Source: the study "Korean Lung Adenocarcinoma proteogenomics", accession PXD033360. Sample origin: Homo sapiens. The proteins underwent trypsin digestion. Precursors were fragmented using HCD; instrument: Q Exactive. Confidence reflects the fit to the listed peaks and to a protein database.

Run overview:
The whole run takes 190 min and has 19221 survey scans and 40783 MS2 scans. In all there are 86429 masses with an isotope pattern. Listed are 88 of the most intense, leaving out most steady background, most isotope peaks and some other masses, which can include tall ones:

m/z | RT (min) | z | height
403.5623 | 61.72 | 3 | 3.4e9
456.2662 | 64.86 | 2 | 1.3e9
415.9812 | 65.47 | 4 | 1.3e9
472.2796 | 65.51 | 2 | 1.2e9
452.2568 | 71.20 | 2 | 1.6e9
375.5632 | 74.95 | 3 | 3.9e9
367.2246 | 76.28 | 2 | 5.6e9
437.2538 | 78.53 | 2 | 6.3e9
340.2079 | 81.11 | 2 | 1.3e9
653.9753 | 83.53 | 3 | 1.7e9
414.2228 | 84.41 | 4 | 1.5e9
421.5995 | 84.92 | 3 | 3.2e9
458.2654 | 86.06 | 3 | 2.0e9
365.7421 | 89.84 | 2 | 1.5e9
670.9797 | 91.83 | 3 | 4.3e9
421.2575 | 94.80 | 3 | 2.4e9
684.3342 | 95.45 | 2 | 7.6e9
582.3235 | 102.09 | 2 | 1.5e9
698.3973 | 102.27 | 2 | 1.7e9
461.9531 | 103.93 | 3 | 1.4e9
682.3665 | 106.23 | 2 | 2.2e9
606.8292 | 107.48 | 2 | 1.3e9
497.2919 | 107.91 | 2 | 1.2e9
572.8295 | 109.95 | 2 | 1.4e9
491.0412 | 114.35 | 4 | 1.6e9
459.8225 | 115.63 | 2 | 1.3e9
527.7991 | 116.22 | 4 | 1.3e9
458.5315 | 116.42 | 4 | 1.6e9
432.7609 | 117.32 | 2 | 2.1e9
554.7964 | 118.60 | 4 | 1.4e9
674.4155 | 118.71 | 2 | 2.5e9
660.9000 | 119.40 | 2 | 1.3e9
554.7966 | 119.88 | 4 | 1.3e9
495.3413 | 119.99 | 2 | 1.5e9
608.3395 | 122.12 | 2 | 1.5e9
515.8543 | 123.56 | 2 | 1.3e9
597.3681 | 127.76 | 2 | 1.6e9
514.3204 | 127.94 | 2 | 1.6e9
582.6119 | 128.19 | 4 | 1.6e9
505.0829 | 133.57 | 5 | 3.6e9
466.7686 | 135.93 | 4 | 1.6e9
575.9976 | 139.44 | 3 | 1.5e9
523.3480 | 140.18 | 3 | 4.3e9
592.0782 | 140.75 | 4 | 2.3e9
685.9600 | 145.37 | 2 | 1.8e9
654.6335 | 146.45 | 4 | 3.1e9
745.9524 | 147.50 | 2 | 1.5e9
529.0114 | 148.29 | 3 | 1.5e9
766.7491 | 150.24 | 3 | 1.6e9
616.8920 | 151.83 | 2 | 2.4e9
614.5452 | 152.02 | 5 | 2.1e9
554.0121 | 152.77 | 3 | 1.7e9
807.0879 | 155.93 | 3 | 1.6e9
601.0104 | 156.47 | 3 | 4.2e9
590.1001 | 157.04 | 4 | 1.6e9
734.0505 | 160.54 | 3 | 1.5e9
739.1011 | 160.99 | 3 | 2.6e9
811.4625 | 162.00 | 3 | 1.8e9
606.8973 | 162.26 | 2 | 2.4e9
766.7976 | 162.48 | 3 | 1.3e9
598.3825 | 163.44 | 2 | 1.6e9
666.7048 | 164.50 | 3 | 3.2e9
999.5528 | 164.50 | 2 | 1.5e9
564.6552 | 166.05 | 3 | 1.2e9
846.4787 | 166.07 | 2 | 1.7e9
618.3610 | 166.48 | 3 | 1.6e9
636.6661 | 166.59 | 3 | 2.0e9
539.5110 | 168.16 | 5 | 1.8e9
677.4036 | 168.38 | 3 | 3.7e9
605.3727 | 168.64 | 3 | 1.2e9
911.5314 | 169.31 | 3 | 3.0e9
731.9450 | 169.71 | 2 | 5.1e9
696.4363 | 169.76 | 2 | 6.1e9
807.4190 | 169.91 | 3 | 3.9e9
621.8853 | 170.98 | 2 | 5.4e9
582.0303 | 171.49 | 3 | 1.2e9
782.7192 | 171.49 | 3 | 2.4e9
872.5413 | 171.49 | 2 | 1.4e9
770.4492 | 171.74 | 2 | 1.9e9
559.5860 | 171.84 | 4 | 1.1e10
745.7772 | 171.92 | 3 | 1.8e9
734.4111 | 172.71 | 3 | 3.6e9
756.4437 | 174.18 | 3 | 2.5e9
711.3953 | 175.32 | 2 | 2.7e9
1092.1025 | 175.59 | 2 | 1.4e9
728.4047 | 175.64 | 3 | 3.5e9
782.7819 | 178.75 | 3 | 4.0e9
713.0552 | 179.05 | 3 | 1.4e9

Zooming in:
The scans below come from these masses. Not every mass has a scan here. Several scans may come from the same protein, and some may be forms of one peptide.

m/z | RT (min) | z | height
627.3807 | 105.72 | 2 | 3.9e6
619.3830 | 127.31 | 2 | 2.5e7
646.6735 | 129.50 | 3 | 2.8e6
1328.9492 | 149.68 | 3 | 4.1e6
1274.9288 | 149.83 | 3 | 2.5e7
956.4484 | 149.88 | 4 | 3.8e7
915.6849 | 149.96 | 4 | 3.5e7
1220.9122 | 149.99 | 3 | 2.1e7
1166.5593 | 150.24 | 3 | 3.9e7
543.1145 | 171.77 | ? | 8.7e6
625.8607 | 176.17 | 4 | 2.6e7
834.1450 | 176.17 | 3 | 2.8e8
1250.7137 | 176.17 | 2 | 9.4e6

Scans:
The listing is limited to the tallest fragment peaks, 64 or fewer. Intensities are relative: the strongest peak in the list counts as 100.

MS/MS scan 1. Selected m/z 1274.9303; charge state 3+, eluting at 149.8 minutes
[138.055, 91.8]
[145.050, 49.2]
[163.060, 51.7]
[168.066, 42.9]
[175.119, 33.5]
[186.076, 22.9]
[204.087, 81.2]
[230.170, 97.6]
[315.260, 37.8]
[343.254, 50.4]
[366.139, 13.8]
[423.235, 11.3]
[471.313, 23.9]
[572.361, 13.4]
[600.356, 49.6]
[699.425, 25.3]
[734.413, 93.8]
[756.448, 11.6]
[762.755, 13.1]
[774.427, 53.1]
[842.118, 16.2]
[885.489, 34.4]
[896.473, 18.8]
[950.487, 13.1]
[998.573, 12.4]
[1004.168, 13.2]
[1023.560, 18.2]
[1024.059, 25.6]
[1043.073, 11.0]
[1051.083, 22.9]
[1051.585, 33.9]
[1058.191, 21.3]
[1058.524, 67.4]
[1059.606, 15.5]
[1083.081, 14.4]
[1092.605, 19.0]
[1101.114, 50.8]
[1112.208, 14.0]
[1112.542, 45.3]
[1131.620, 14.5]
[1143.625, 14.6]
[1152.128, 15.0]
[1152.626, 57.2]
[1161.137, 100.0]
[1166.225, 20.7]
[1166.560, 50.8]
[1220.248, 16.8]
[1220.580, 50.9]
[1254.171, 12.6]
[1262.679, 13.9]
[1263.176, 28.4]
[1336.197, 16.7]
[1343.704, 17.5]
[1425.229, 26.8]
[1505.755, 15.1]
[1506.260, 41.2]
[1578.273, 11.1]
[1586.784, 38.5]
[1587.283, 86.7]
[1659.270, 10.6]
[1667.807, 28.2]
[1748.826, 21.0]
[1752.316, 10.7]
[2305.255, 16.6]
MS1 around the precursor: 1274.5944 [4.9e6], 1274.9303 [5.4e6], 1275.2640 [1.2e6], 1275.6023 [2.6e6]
Proposed peptide: [+229.1629]-IQEVGEITNLRVN[+1702.5813]FTR selected as M+2
Match confidence: 90%
Next best: none
Peak identities: y1+ 175.119, y3+ 423.235, b1+ 343.254, b2+ 471.313, b3+ 600.356, b4+ 699.425, b5+ 756.448, b6+ 885.489, b7+ 998.573, a1+ 315.260, a3+ 572.361, HexNAc fragment 138.055, HexNAc-2H2O 168.066, HexNAc-H2O 186.076, HexNAc 204.087, HexHexNAc 366.139, Y2+++ 842.118, Y5+++ 1004.168, Y0++ 1059.606, Y1++ 1161.137, Y2++ 1262.679, Y3++ 1343.704, Y5++ 1505.755, tag ion 230.170, Y2++ 13C 1263.176, Y5++ 13C 1506.260

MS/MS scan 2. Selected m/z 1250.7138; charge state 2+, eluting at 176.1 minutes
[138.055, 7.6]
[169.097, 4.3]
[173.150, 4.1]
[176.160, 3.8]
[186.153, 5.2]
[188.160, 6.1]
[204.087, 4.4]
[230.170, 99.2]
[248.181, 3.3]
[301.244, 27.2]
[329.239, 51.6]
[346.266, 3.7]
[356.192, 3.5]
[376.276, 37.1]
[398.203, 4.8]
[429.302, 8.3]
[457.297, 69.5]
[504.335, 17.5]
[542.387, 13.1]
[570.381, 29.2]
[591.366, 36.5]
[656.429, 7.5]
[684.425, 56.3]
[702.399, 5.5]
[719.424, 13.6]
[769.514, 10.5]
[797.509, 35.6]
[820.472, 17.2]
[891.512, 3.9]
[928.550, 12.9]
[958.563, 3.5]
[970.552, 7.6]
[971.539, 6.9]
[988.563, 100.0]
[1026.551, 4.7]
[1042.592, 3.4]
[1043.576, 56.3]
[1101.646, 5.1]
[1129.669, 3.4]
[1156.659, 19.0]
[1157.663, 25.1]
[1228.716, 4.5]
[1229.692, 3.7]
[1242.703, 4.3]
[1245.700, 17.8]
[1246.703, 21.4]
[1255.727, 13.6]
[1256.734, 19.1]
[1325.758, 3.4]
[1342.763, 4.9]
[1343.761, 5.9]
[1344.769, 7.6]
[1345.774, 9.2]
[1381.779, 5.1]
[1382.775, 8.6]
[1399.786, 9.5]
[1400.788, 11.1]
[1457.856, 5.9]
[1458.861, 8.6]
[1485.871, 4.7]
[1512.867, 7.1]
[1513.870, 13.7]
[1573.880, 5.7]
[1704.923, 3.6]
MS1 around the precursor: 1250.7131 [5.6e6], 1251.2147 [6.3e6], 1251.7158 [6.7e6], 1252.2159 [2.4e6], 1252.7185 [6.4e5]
Proposed peptide: [+229.1629]-VQLNLMDLVSGIPATQSQK[+229.1629]
Match confidence: 99%
Next best: none
Peak identities: y1+ 376.276, y2+ 504.335, y3+ 591.366, y4+ 719.424, y5+ 820.472, y6+ 891.512, y7+ 988.563, y8+ 1101.646, y10+ 1245.700, y11+ 1344.769, y12+ 1457.856, b1+ 329.239, b2+ 457.297, b3+ 570.381, b4+ 684.425, b5+ 797.509, b6+ 928.550, b7+ 1043.576, b8+ 1156.659, b9+ 1255.727, b10+ 1342.763, b11+ 1399.786, b12+ 1512.867, y4-NH3+ 702.399, y7-H2O+ 970.552, y7-NH3+ 971.539, b7-NH3+ 1026.551, b11-H2O+ 1381.779, a1+ 301.244, a2+ 429.302, a3+ 542.387, a4+ 656.429, a5+ 769.514, internal-PA 169.097, internal-QLN 356.192, internal-PATQ 398.203, tag ion 230.170, b8+ 13C 1157.663, y10+ 13C 1246.703, b9+ 13C 1256.734, b10+ 13C 1343.761, y11+ 13C 1345.774, b11-H2O+ 13C 1382.775, b11+ 13C 1400.788, y12+ 13C 1458.861

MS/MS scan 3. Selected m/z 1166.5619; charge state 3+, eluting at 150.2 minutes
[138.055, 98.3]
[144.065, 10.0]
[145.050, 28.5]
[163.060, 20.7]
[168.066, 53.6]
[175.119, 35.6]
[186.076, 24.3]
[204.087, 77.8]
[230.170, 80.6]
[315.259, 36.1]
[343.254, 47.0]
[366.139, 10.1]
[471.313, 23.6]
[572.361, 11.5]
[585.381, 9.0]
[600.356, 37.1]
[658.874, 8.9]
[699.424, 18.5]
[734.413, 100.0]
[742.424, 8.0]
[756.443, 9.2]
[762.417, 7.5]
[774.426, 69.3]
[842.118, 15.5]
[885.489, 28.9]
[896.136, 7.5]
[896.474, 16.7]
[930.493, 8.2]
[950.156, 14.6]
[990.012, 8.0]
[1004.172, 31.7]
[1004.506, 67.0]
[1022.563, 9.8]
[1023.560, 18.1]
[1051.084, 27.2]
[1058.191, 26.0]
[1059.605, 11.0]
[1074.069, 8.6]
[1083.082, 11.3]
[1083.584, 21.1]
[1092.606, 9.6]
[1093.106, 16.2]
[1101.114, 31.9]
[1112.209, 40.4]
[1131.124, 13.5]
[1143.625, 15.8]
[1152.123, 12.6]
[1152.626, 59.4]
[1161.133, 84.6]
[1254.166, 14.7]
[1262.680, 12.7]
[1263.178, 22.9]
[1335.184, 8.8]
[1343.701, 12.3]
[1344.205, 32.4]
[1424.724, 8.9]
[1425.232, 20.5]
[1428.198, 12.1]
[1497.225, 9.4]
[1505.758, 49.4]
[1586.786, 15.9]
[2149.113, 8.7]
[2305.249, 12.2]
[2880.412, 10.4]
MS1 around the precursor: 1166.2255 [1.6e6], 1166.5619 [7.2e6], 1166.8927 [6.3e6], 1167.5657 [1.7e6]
Proposed peptide: [+229.1629]-IQEVGEITNLRVN[+1378.4757]FTR selected as M+1
Match confidence: 90%
Next best: none
Peak identities: y1+ 175.119, b1+ 343.254, b2+ 471.313, b3+ 600.356, b4+ 699.424, b5+ 756.443, b6+ 885.489, a1+ 315.259, a3+ 572.361, HexNAc fragment 138.055, HexNAc fragment 144.065, HexNAc-2H2O 168.066, HexNAc-H2O 186.076, HexNAc 204.087, HexHexNAc 366.139, Y2+++ 842.118, Y3+++ 896.136, Y4+++ 950.156, Y5+++ 1004.172, Y0++ 1059.605, Y1++ 1161.133, Y2++ 1262.680, Y3++ 1343.701, Y4++ 1424.724, Y5++ 1505.758, tag ion 230.170, Y3+++ 13C 896.474, Y5+++ 13C 1004.506, Y2++ 13C 1263.178, Y3++ 13C 1344.205, Y4++ 13C 1425.232

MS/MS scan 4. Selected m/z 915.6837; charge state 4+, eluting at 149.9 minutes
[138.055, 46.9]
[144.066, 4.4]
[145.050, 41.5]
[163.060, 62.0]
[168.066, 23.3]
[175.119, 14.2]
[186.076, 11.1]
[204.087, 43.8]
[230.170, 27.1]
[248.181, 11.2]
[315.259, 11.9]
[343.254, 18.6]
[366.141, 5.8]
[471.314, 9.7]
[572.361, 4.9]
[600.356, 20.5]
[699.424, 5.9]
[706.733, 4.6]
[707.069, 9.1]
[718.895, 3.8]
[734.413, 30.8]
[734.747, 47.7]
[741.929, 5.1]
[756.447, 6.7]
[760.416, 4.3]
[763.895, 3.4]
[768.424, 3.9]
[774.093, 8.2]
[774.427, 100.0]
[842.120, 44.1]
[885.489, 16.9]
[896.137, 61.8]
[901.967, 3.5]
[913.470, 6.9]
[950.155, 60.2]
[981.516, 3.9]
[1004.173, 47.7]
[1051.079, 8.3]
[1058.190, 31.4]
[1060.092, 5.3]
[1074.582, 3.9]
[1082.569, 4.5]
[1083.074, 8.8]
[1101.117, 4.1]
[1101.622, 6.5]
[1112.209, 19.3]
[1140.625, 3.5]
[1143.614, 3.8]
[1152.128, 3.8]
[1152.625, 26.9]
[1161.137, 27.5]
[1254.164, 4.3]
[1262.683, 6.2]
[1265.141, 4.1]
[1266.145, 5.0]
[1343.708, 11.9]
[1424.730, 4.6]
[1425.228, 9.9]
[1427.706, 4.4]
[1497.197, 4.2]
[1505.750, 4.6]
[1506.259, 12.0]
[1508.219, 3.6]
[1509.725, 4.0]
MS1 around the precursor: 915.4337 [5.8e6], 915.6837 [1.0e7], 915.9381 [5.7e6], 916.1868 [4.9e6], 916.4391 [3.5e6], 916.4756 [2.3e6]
Proposed peptide: [+229.1629]-IQEVGEITNLRVN[+1540.5285]FTR selected as M+1
Match confidence: 90%
Next best: none
Peak identities: y1+ 175.119, b1+ 343.254, b2+ 471.314, b3+ 600.356, b4+ 699.424, b5+ 756.447, b6+ 885.489, b11++ 741.929, a1+ 315.259, a3+ 572.361, HexNAc fragment 138.055, HexNAc fragment 144.066, HexNAc-2H2O 168.066, HexNAc-H2O 186.076, HexNAc 204.087, HexHexNAc 366.141, Y0+++ 706.733, Y2+++ 842.120, Y3+++ 896.137, Y4+++ 950.155, Y5+++ 1004.173, Y1++ 1161.137, Y2++ 1262.683, Y3++ 1343.708, Y4++ 1424.730, Y5++ 1505.750, tag ion 230.170, Y0+++ 13C 707.069, Y4++ 13C 1425.228, Y5++ 13C 1506.259

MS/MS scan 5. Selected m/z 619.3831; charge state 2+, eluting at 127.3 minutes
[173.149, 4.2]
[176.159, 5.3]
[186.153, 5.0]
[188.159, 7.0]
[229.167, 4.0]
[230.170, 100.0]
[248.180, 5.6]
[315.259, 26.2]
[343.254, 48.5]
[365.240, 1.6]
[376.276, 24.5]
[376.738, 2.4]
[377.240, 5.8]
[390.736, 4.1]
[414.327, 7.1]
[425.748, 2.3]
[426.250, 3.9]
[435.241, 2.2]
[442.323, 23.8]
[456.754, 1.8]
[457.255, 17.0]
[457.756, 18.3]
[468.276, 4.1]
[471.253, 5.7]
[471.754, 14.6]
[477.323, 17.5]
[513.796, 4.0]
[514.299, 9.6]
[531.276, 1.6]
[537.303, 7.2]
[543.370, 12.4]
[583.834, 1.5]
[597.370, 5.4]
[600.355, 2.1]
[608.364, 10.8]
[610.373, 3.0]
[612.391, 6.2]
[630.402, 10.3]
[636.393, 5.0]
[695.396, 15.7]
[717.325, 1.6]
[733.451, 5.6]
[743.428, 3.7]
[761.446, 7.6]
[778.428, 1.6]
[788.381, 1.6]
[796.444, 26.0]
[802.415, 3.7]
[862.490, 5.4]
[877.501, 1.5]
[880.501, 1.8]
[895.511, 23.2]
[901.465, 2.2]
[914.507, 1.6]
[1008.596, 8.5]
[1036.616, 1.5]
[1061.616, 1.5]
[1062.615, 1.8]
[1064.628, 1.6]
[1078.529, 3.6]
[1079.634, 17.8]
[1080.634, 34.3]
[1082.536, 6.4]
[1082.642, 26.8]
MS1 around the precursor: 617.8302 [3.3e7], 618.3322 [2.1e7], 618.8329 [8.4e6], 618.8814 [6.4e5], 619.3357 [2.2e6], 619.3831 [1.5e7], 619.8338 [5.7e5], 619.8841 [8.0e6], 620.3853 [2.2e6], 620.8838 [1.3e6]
Proposed peptide: [+229.1629]-LVTSMTK[+229.1629]
Match confidence: 99%
Next best: none
Peak identities: y1+ 376.276, y2+ 477.323, y3+ 608.364, y4+ 695.396, y5+ 796.444, y6+ 895.511, b1+ 343.254, b2+ 442.323, b3+ 543.370, b4+ 630.402, b5+ 761.446, b6+ 862.490, y5-H2O+ 778.428, y6-H2O+ 877.501, b4-H2O+ 612.391, b5-H2O+ 743.428, a1+ 315.259, a2+ 414.327, a5+ 733.451, prec-H2O++ 610.373, tag ion 230.170

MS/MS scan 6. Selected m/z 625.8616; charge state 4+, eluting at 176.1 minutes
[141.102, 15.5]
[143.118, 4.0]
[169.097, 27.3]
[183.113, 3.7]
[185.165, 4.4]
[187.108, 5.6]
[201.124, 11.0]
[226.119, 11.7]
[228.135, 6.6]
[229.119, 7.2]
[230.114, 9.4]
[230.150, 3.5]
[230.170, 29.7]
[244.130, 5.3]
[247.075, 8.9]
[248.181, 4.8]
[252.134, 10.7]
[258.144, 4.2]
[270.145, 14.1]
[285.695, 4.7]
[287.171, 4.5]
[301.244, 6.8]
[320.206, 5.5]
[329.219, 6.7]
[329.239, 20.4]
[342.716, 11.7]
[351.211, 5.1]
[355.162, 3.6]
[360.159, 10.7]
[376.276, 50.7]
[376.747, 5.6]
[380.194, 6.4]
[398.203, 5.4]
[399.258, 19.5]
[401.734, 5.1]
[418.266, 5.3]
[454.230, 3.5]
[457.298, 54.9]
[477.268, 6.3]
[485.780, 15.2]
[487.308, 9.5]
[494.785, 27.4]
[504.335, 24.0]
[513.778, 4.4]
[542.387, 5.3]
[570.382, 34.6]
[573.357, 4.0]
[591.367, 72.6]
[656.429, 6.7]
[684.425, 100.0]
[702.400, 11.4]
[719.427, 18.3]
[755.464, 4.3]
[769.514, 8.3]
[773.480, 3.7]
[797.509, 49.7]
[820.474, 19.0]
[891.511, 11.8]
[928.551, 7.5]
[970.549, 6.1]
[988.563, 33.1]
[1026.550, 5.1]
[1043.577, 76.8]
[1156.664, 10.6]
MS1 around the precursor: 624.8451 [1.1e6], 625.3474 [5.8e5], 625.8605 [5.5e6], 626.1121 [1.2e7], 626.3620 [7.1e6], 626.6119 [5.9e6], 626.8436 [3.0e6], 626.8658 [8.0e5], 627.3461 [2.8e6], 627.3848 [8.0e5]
The same neutral mass as scan 2, in a different charge state and at about the same time. Recurring here: that scan's b8+, y1+, y2+, y3+, y4+, y5+, y6+ and y7+.
Proposed peptide: [+229.1629]-VQLNLMDLVSGIPATQSQK[+229.1629]
Match confidence: 99%
Next best: none
Peak identities: y1+ 376.276, y2+ 504.335, y3+ 591.367, y4+ 719.427, y5+ 820.474, y6+ 891.511, y7+ 988.563, y7++ 494.785, b1+ 329.239, b2+ 457.298, b3+ 570.382, b4+ 684.425, b5+ 797.509, b6+ 928.551, b7+ 1043.577, b8+ 1156.664, y2-NH3+ 487.308, y3-H2O+ 573.357, y4-NH3+ 702.400, y4-H2O++ 351.211, y5-H2O++ 401.734, y7-H2O+ 970.549, y7-H2O++ 485.780, b7-NH3+ 1026.550, a1+ 301.244, a3+ 542.387, a4+ 656.429, a5+ 769.514, internal-PA-CO 141.102, internal-PA 169.097, internal-VS 187.108, internal-DL-CO 201.124, internal-VSG-H2O 226.119, internal-LN 228.135, internal-DL 229.119, internal-TQ 230.114, internal-VSG 244.130, internal-MD 247.075, internal-PAT-H2O 252.134, internal-SGI 258.144, internal-PAT 270.145, internal-LMD 360.159, internal-PATQ 398.203, tag ion 230.170

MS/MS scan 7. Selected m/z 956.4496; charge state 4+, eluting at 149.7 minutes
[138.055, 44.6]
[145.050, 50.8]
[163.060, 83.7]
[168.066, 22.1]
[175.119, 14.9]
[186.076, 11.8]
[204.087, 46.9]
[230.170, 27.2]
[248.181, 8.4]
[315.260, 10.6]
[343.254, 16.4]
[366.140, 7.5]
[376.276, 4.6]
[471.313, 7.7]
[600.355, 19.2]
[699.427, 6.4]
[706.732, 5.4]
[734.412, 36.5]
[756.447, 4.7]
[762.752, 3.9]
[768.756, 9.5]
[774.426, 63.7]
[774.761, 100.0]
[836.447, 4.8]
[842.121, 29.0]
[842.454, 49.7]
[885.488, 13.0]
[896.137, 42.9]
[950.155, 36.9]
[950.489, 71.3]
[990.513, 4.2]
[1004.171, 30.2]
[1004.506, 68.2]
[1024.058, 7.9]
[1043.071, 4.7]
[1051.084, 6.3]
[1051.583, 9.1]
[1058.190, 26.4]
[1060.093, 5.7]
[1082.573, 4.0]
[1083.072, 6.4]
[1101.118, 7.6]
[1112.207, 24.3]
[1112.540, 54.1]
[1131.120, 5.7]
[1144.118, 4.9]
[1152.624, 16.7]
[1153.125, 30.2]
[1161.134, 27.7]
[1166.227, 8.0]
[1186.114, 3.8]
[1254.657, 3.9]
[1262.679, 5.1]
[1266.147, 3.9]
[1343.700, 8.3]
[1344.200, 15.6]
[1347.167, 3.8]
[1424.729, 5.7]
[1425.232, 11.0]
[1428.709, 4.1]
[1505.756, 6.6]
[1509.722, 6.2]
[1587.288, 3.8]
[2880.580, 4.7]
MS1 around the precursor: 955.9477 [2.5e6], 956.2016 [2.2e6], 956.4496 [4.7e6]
Proposed peptide: [+229.1629]-IQEVGEITNLRVN[+1702.5813]FTR selected as M+2
Match confidence: 90%
Next best: none
Peak identities: y1+ 175.119, b1+ 343.254, b2+ 471.313, b3+ 600.355, b4+ 699.427, b5+ 756.447, b6+ 885.488, a1+ 315.260, HexNAc fragment 138.055, HexNAc-2H2O 168.066, HexNAc-H2O 186.076, HexNAc 204.087, HexHexNAc 366.140, Y0+++ 706.732, Y2+++ 842.121, Y3+++ 896.137, Y4+++ 950.155, Y5+++ 1004.171, Y1++ 1161.134, Y2++ 1262.679, Y3++ 1343.700, Y4++ 1424.729, Y5++ 1505.756, tag ion 230.170, Y2+++ 13C 842.454, Y4+++ 13C 950.489, Y5+++ 13C 1004.506, Y3++ 13C 1344.200, Y4++ 13C 1425.232

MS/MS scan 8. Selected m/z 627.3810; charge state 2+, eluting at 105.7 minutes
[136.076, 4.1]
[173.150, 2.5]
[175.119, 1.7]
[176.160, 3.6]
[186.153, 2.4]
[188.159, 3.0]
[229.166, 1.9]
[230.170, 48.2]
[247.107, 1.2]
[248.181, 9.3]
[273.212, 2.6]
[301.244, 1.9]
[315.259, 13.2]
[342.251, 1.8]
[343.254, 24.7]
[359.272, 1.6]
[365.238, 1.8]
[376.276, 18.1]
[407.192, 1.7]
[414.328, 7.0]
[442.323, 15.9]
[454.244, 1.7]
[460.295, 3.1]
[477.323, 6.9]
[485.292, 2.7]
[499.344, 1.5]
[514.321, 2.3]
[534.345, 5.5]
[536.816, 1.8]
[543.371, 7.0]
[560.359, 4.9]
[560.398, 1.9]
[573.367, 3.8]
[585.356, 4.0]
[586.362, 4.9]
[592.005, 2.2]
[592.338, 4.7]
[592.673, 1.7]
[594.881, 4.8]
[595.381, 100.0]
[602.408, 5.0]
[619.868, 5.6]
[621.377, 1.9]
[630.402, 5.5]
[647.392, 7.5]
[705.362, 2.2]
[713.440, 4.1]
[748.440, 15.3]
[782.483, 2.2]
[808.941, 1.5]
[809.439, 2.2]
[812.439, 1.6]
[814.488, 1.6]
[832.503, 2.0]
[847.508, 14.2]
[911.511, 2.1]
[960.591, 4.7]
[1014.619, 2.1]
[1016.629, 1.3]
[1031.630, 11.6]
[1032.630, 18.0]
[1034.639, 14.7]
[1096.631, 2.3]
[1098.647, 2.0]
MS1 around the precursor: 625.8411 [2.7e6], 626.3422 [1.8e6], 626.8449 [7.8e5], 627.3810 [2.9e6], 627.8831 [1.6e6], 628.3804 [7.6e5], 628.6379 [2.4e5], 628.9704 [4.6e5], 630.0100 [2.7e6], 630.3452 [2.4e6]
Against scan 5, the neutral mass is about 16.00 Da heavier. The peaks in common include scan 5's b1+, b2+, b3+, b4+, y1+ and y2+. Moved by the same mass: scan 5's y5+ to 812.439, y6+ to 911.511.
Proposed peptide: [+229.1629]-LVTSM[+15.9949]TK[+229.1629]
Match confidence: 99%
Next best: none
Peak identities: y1+ 376.276, y2+ 477.323, y5+ 812.439, y6+ 911.511, b1+ 343.254, b2+ 442.323, b3+ 543.371, b4+ 630.402, y2-NH3+ 460.295, y3-CH4SO+ 560.359, y4-CH4SO+ 647.392, y5-CH4SO+ 748.440, y6-CH4SO+ 847.508, b5-CH4SO+ 713.440, b6-CH4SO+ 814.488, a1+ 315.259, a2+ 414.328, a4+ 602.408, prec-CH4SO++ 595.381, tag ion 230.170

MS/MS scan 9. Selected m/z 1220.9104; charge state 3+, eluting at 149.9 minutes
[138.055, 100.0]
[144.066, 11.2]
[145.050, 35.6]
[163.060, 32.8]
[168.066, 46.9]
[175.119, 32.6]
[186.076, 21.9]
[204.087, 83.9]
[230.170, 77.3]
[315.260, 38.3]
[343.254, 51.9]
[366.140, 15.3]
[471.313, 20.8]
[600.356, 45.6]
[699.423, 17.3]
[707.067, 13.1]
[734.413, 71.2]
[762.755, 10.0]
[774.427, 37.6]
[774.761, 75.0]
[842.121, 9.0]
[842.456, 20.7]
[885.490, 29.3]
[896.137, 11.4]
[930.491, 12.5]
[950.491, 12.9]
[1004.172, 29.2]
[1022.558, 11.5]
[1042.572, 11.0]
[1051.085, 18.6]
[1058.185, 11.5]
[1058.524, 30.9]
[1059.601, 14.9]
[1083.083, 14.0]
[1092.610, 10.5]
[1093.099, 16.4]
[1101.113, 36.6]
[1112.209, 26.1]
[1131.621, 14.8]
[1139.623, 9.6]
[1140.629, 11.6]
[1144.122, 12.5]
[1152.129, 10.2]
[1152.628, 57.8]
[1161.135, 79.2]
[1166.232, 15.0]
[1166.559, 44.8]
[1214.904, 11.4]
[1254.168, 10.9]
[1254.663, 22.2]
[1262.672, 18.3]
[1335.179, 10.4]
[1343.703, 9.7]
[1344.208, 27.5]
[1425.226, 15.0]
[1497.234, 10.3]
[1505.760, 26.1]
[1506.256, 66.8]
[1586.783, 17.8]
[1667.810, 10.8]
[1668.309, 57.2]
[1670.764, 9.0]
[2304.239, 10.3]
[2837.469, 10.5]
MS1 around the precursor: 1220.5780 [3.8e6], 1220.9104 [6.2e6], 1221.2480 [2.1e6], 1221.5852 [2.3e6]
Proposed peptide: [+229.1629]-IQEVGEITNLRVN[+1540.5285]FTR selected as M+2
Match confidence: 90%
Next best: none
Peak identities: y1+ 175.119, b1+ 343.254, b2+ 471.313, b3+ 600.356, b4+ 699.423, b6+ 885.490, a1+ 315.260, HexNAc fragment 138.055, HexNAc fragment 144.066, HexNAc-2H2O 168.066, HexNAc-H2O 186.076, HexNAc 204.087, HexHexNAc 366.140, Y2+++ 842.121, Y3+++ 896.137, Y5+++ 1004.172, Y0++ 1059.601, Y1++ 1161.135, Y2++ 1262.672, Y3++ 1343.703, Y5++ 1505.760, tag ion 230.170, Y2+++ 13C 842.456, Y3++ 13C 1344.208, Y5++ 13C 1506.256

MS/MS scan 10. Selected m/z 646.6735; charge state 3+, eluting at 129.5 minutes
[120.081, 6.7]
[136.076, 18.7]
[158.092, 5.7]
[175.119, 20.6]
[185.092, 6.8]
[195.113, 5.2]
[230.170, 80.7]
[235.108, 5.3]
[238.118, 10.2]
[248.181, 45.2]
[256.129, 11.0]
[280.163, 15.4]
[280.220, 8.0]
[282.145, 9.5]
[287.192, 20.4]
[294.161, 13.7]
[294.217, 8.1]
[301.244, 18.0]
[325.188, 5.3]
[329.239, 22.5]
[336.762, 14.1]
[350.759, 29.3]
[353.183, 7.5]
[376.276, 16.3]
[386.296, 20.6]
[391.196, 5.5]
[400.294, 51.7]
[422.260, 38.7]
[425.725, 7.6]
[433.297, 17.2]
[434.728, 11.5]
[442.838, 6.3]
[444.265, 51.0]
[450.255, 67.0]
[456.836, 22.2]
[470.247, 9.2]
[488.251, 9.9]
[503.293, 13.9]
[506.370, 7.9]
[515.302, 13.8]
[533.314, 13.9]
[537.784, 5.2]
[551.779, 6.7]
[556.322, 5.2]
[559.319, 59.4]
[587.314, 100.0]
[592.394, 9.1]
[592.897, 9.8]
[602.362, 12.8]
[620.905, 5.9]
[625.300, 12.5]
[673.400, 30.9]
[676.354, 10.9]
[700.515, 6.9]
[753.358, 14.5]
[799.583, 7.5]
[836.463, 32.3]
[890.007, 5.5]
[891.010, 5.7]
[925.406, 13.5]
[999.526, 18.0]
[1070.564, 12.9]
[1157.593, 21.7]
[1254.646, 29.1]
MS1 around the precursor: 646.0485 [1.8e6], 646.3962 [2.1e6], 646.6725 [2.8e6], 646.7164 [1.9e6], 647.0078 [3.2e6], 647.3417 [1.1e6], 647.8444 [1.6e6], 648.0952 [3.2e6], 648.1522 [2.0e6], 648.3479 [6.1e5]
Proposed peptide: [+229.1629]-GYHPPSAYYAVSQLR
Match confidence: 99%
Next best: none
Peak identities: y1+ 175.119, y4+ 503.293, y5+ 602.362, y6+ 673.400, y7+ 836.463, y8+ 999.526, y9+ 1070.564, y10+ 1157.593, y11+ 1254.646, y12++ 676.354, b1+ 287.192, b2+ 450.255, b3+ 587.314, b3++ 294.161, b6++ 434.728, b7++ 470.247, b8++ 551.779, y1-NH3+ 158.092, b6-H2O++ 425.725, a2+ 422.260, a3+ 559.319, internal-PS 185.092, internal-PP 195.113, internal-AY 235.108, internal-PSA-H2O 238.118, internal-PSA 256.129, internal-PPS 282.145, internal-PPSA 353.183, Imm-Y 136.076, tag ion 230.170

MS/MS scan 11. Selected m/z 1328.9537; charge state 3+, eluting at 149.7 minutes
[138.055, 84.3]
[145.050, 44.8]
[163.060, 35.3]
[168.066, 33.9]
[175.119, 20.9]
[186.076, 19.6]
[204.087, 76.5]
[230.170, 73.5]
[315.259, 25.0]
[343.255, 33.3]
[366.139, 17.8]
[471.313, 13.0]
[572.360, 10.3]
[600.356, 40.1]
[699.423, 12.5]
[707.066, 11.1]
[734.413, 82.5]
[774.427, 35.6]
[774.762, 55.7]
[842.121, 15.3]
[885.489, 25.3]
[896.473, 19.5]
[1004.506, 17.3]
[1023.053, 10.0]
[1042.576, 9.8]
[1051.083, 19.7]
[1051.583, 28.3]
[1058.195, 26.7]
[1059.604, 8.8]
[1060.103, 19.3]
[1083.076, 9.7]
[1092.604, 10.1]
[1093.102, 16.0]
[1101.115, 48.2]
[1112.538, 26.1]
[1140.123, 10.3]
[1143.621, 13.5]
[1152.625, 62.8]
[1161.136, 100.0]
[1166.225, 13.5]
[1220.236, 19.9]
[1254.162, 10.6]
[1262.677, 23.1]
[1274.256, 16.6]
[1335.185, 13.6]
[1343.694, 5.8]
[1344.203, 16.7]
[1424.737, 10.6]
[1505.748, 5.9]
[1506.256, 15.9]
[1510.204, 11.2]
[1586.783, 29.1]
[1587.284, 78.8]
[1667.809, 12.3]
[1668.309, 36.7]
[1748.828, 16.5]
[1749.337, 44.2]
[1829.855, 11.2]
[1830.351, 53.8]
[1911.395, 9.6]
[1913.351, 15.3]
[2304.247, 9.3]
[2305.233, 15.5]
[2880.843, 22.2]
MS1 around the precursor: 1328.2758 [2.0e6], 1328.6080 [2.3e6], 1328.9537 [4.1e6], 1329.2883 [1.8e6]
Proposed peptide: [+229.1629]-IQEVGEITNLRVNFTR, glycosylated (about 1867 Da of glycan, composition uncertain)
Match confidence: 90%
Next best: none
Peak identities: y1+ 175.119, b1+ 343.255, b2+ 471.313, b3+ 600.356, b4+ 699.423, b6+ 885.489, a1+ 315.259, a3+ 572.360, HexNAc fragment 138.055, HexNAc-2H2O 168.066, HexNAc-H2O 186.076, HexNAc 204.087, HexHexNAc 366.139, Y2+++ 842.121, Y0++ 1059.604, Y1++ 1161.136, Y2++ 1262.677, Y3++ 1343.694, Y4++ 1424.737, Y5++ 1505.748, tag ion 230.170, Y0++ 13C 1060.103, Y3++ 13C 1344.203, Y5++ 13C 1506.256

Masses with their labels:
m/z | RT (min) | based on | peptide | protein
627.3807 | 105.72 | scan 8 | [+229.1629]-LVTSM[+15.9949]TK[+229.1629] | LAMB3
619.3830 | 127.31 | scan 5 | [+229.1629]-LVTSMTK[+229.1629] | LAMB3
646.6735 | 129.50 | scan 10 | [+229.1629]-GYHPPSAYYAVSQLR | LAMB3
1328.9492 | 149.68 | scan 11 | [+229.1629]-IQEVGEITNLRVNFTR carrying about 1867 Da of N-glycan of unsettled composition | LAMB3
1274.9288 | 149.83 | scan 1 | [+229.1629]-IQEVGEITNLRVN[+1702.5813]FTR selected as M+2 | LAMB3
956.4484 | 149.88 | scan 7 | [+229.1629]-IQEVGEITNLRVN[+1702.5813]FTR selected as M+2 | LAMB3
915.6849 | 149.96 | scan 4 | [+229.1629]-IQEVGEITNLRVN[+1540.5285]FTR selected as M+1 | LAMB3
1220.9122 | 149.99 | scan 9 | [+229.1629]-IQEVGEITNLRVN[+1540.5285]FTR selected as M+2 | LAMB3
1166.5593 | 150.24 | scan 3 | [+229.1629]-IQEVGEITNLRVN[+1378.4757]FTR selected as M+1 | LAMB3
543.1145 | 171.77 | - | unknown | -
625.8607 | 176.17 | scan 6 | [+229.1629]-VQLNLMDLVSGIPATQSQK[+229.1629] | LAMB3
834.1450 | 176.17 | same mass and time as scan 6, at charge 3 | [+229.1629]-VQLNLMDLVSGIPATQSQK[+229.1629] | LAMB3
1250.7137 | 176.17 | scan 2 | [+229.1629]-VQLNLMDLVSGIPATQSQK[+229.1629] | LAMB3

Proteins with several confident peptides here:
- Scans 1, 2, 3, 4, 5, 6, 7, 8, 9, 10 and 11: 4 peptides of Laminin subunit beta-3 (LAMB3, Q13751). These scans cover residues 189-223, 231-245 and 1028-1034 of its 1172 residues.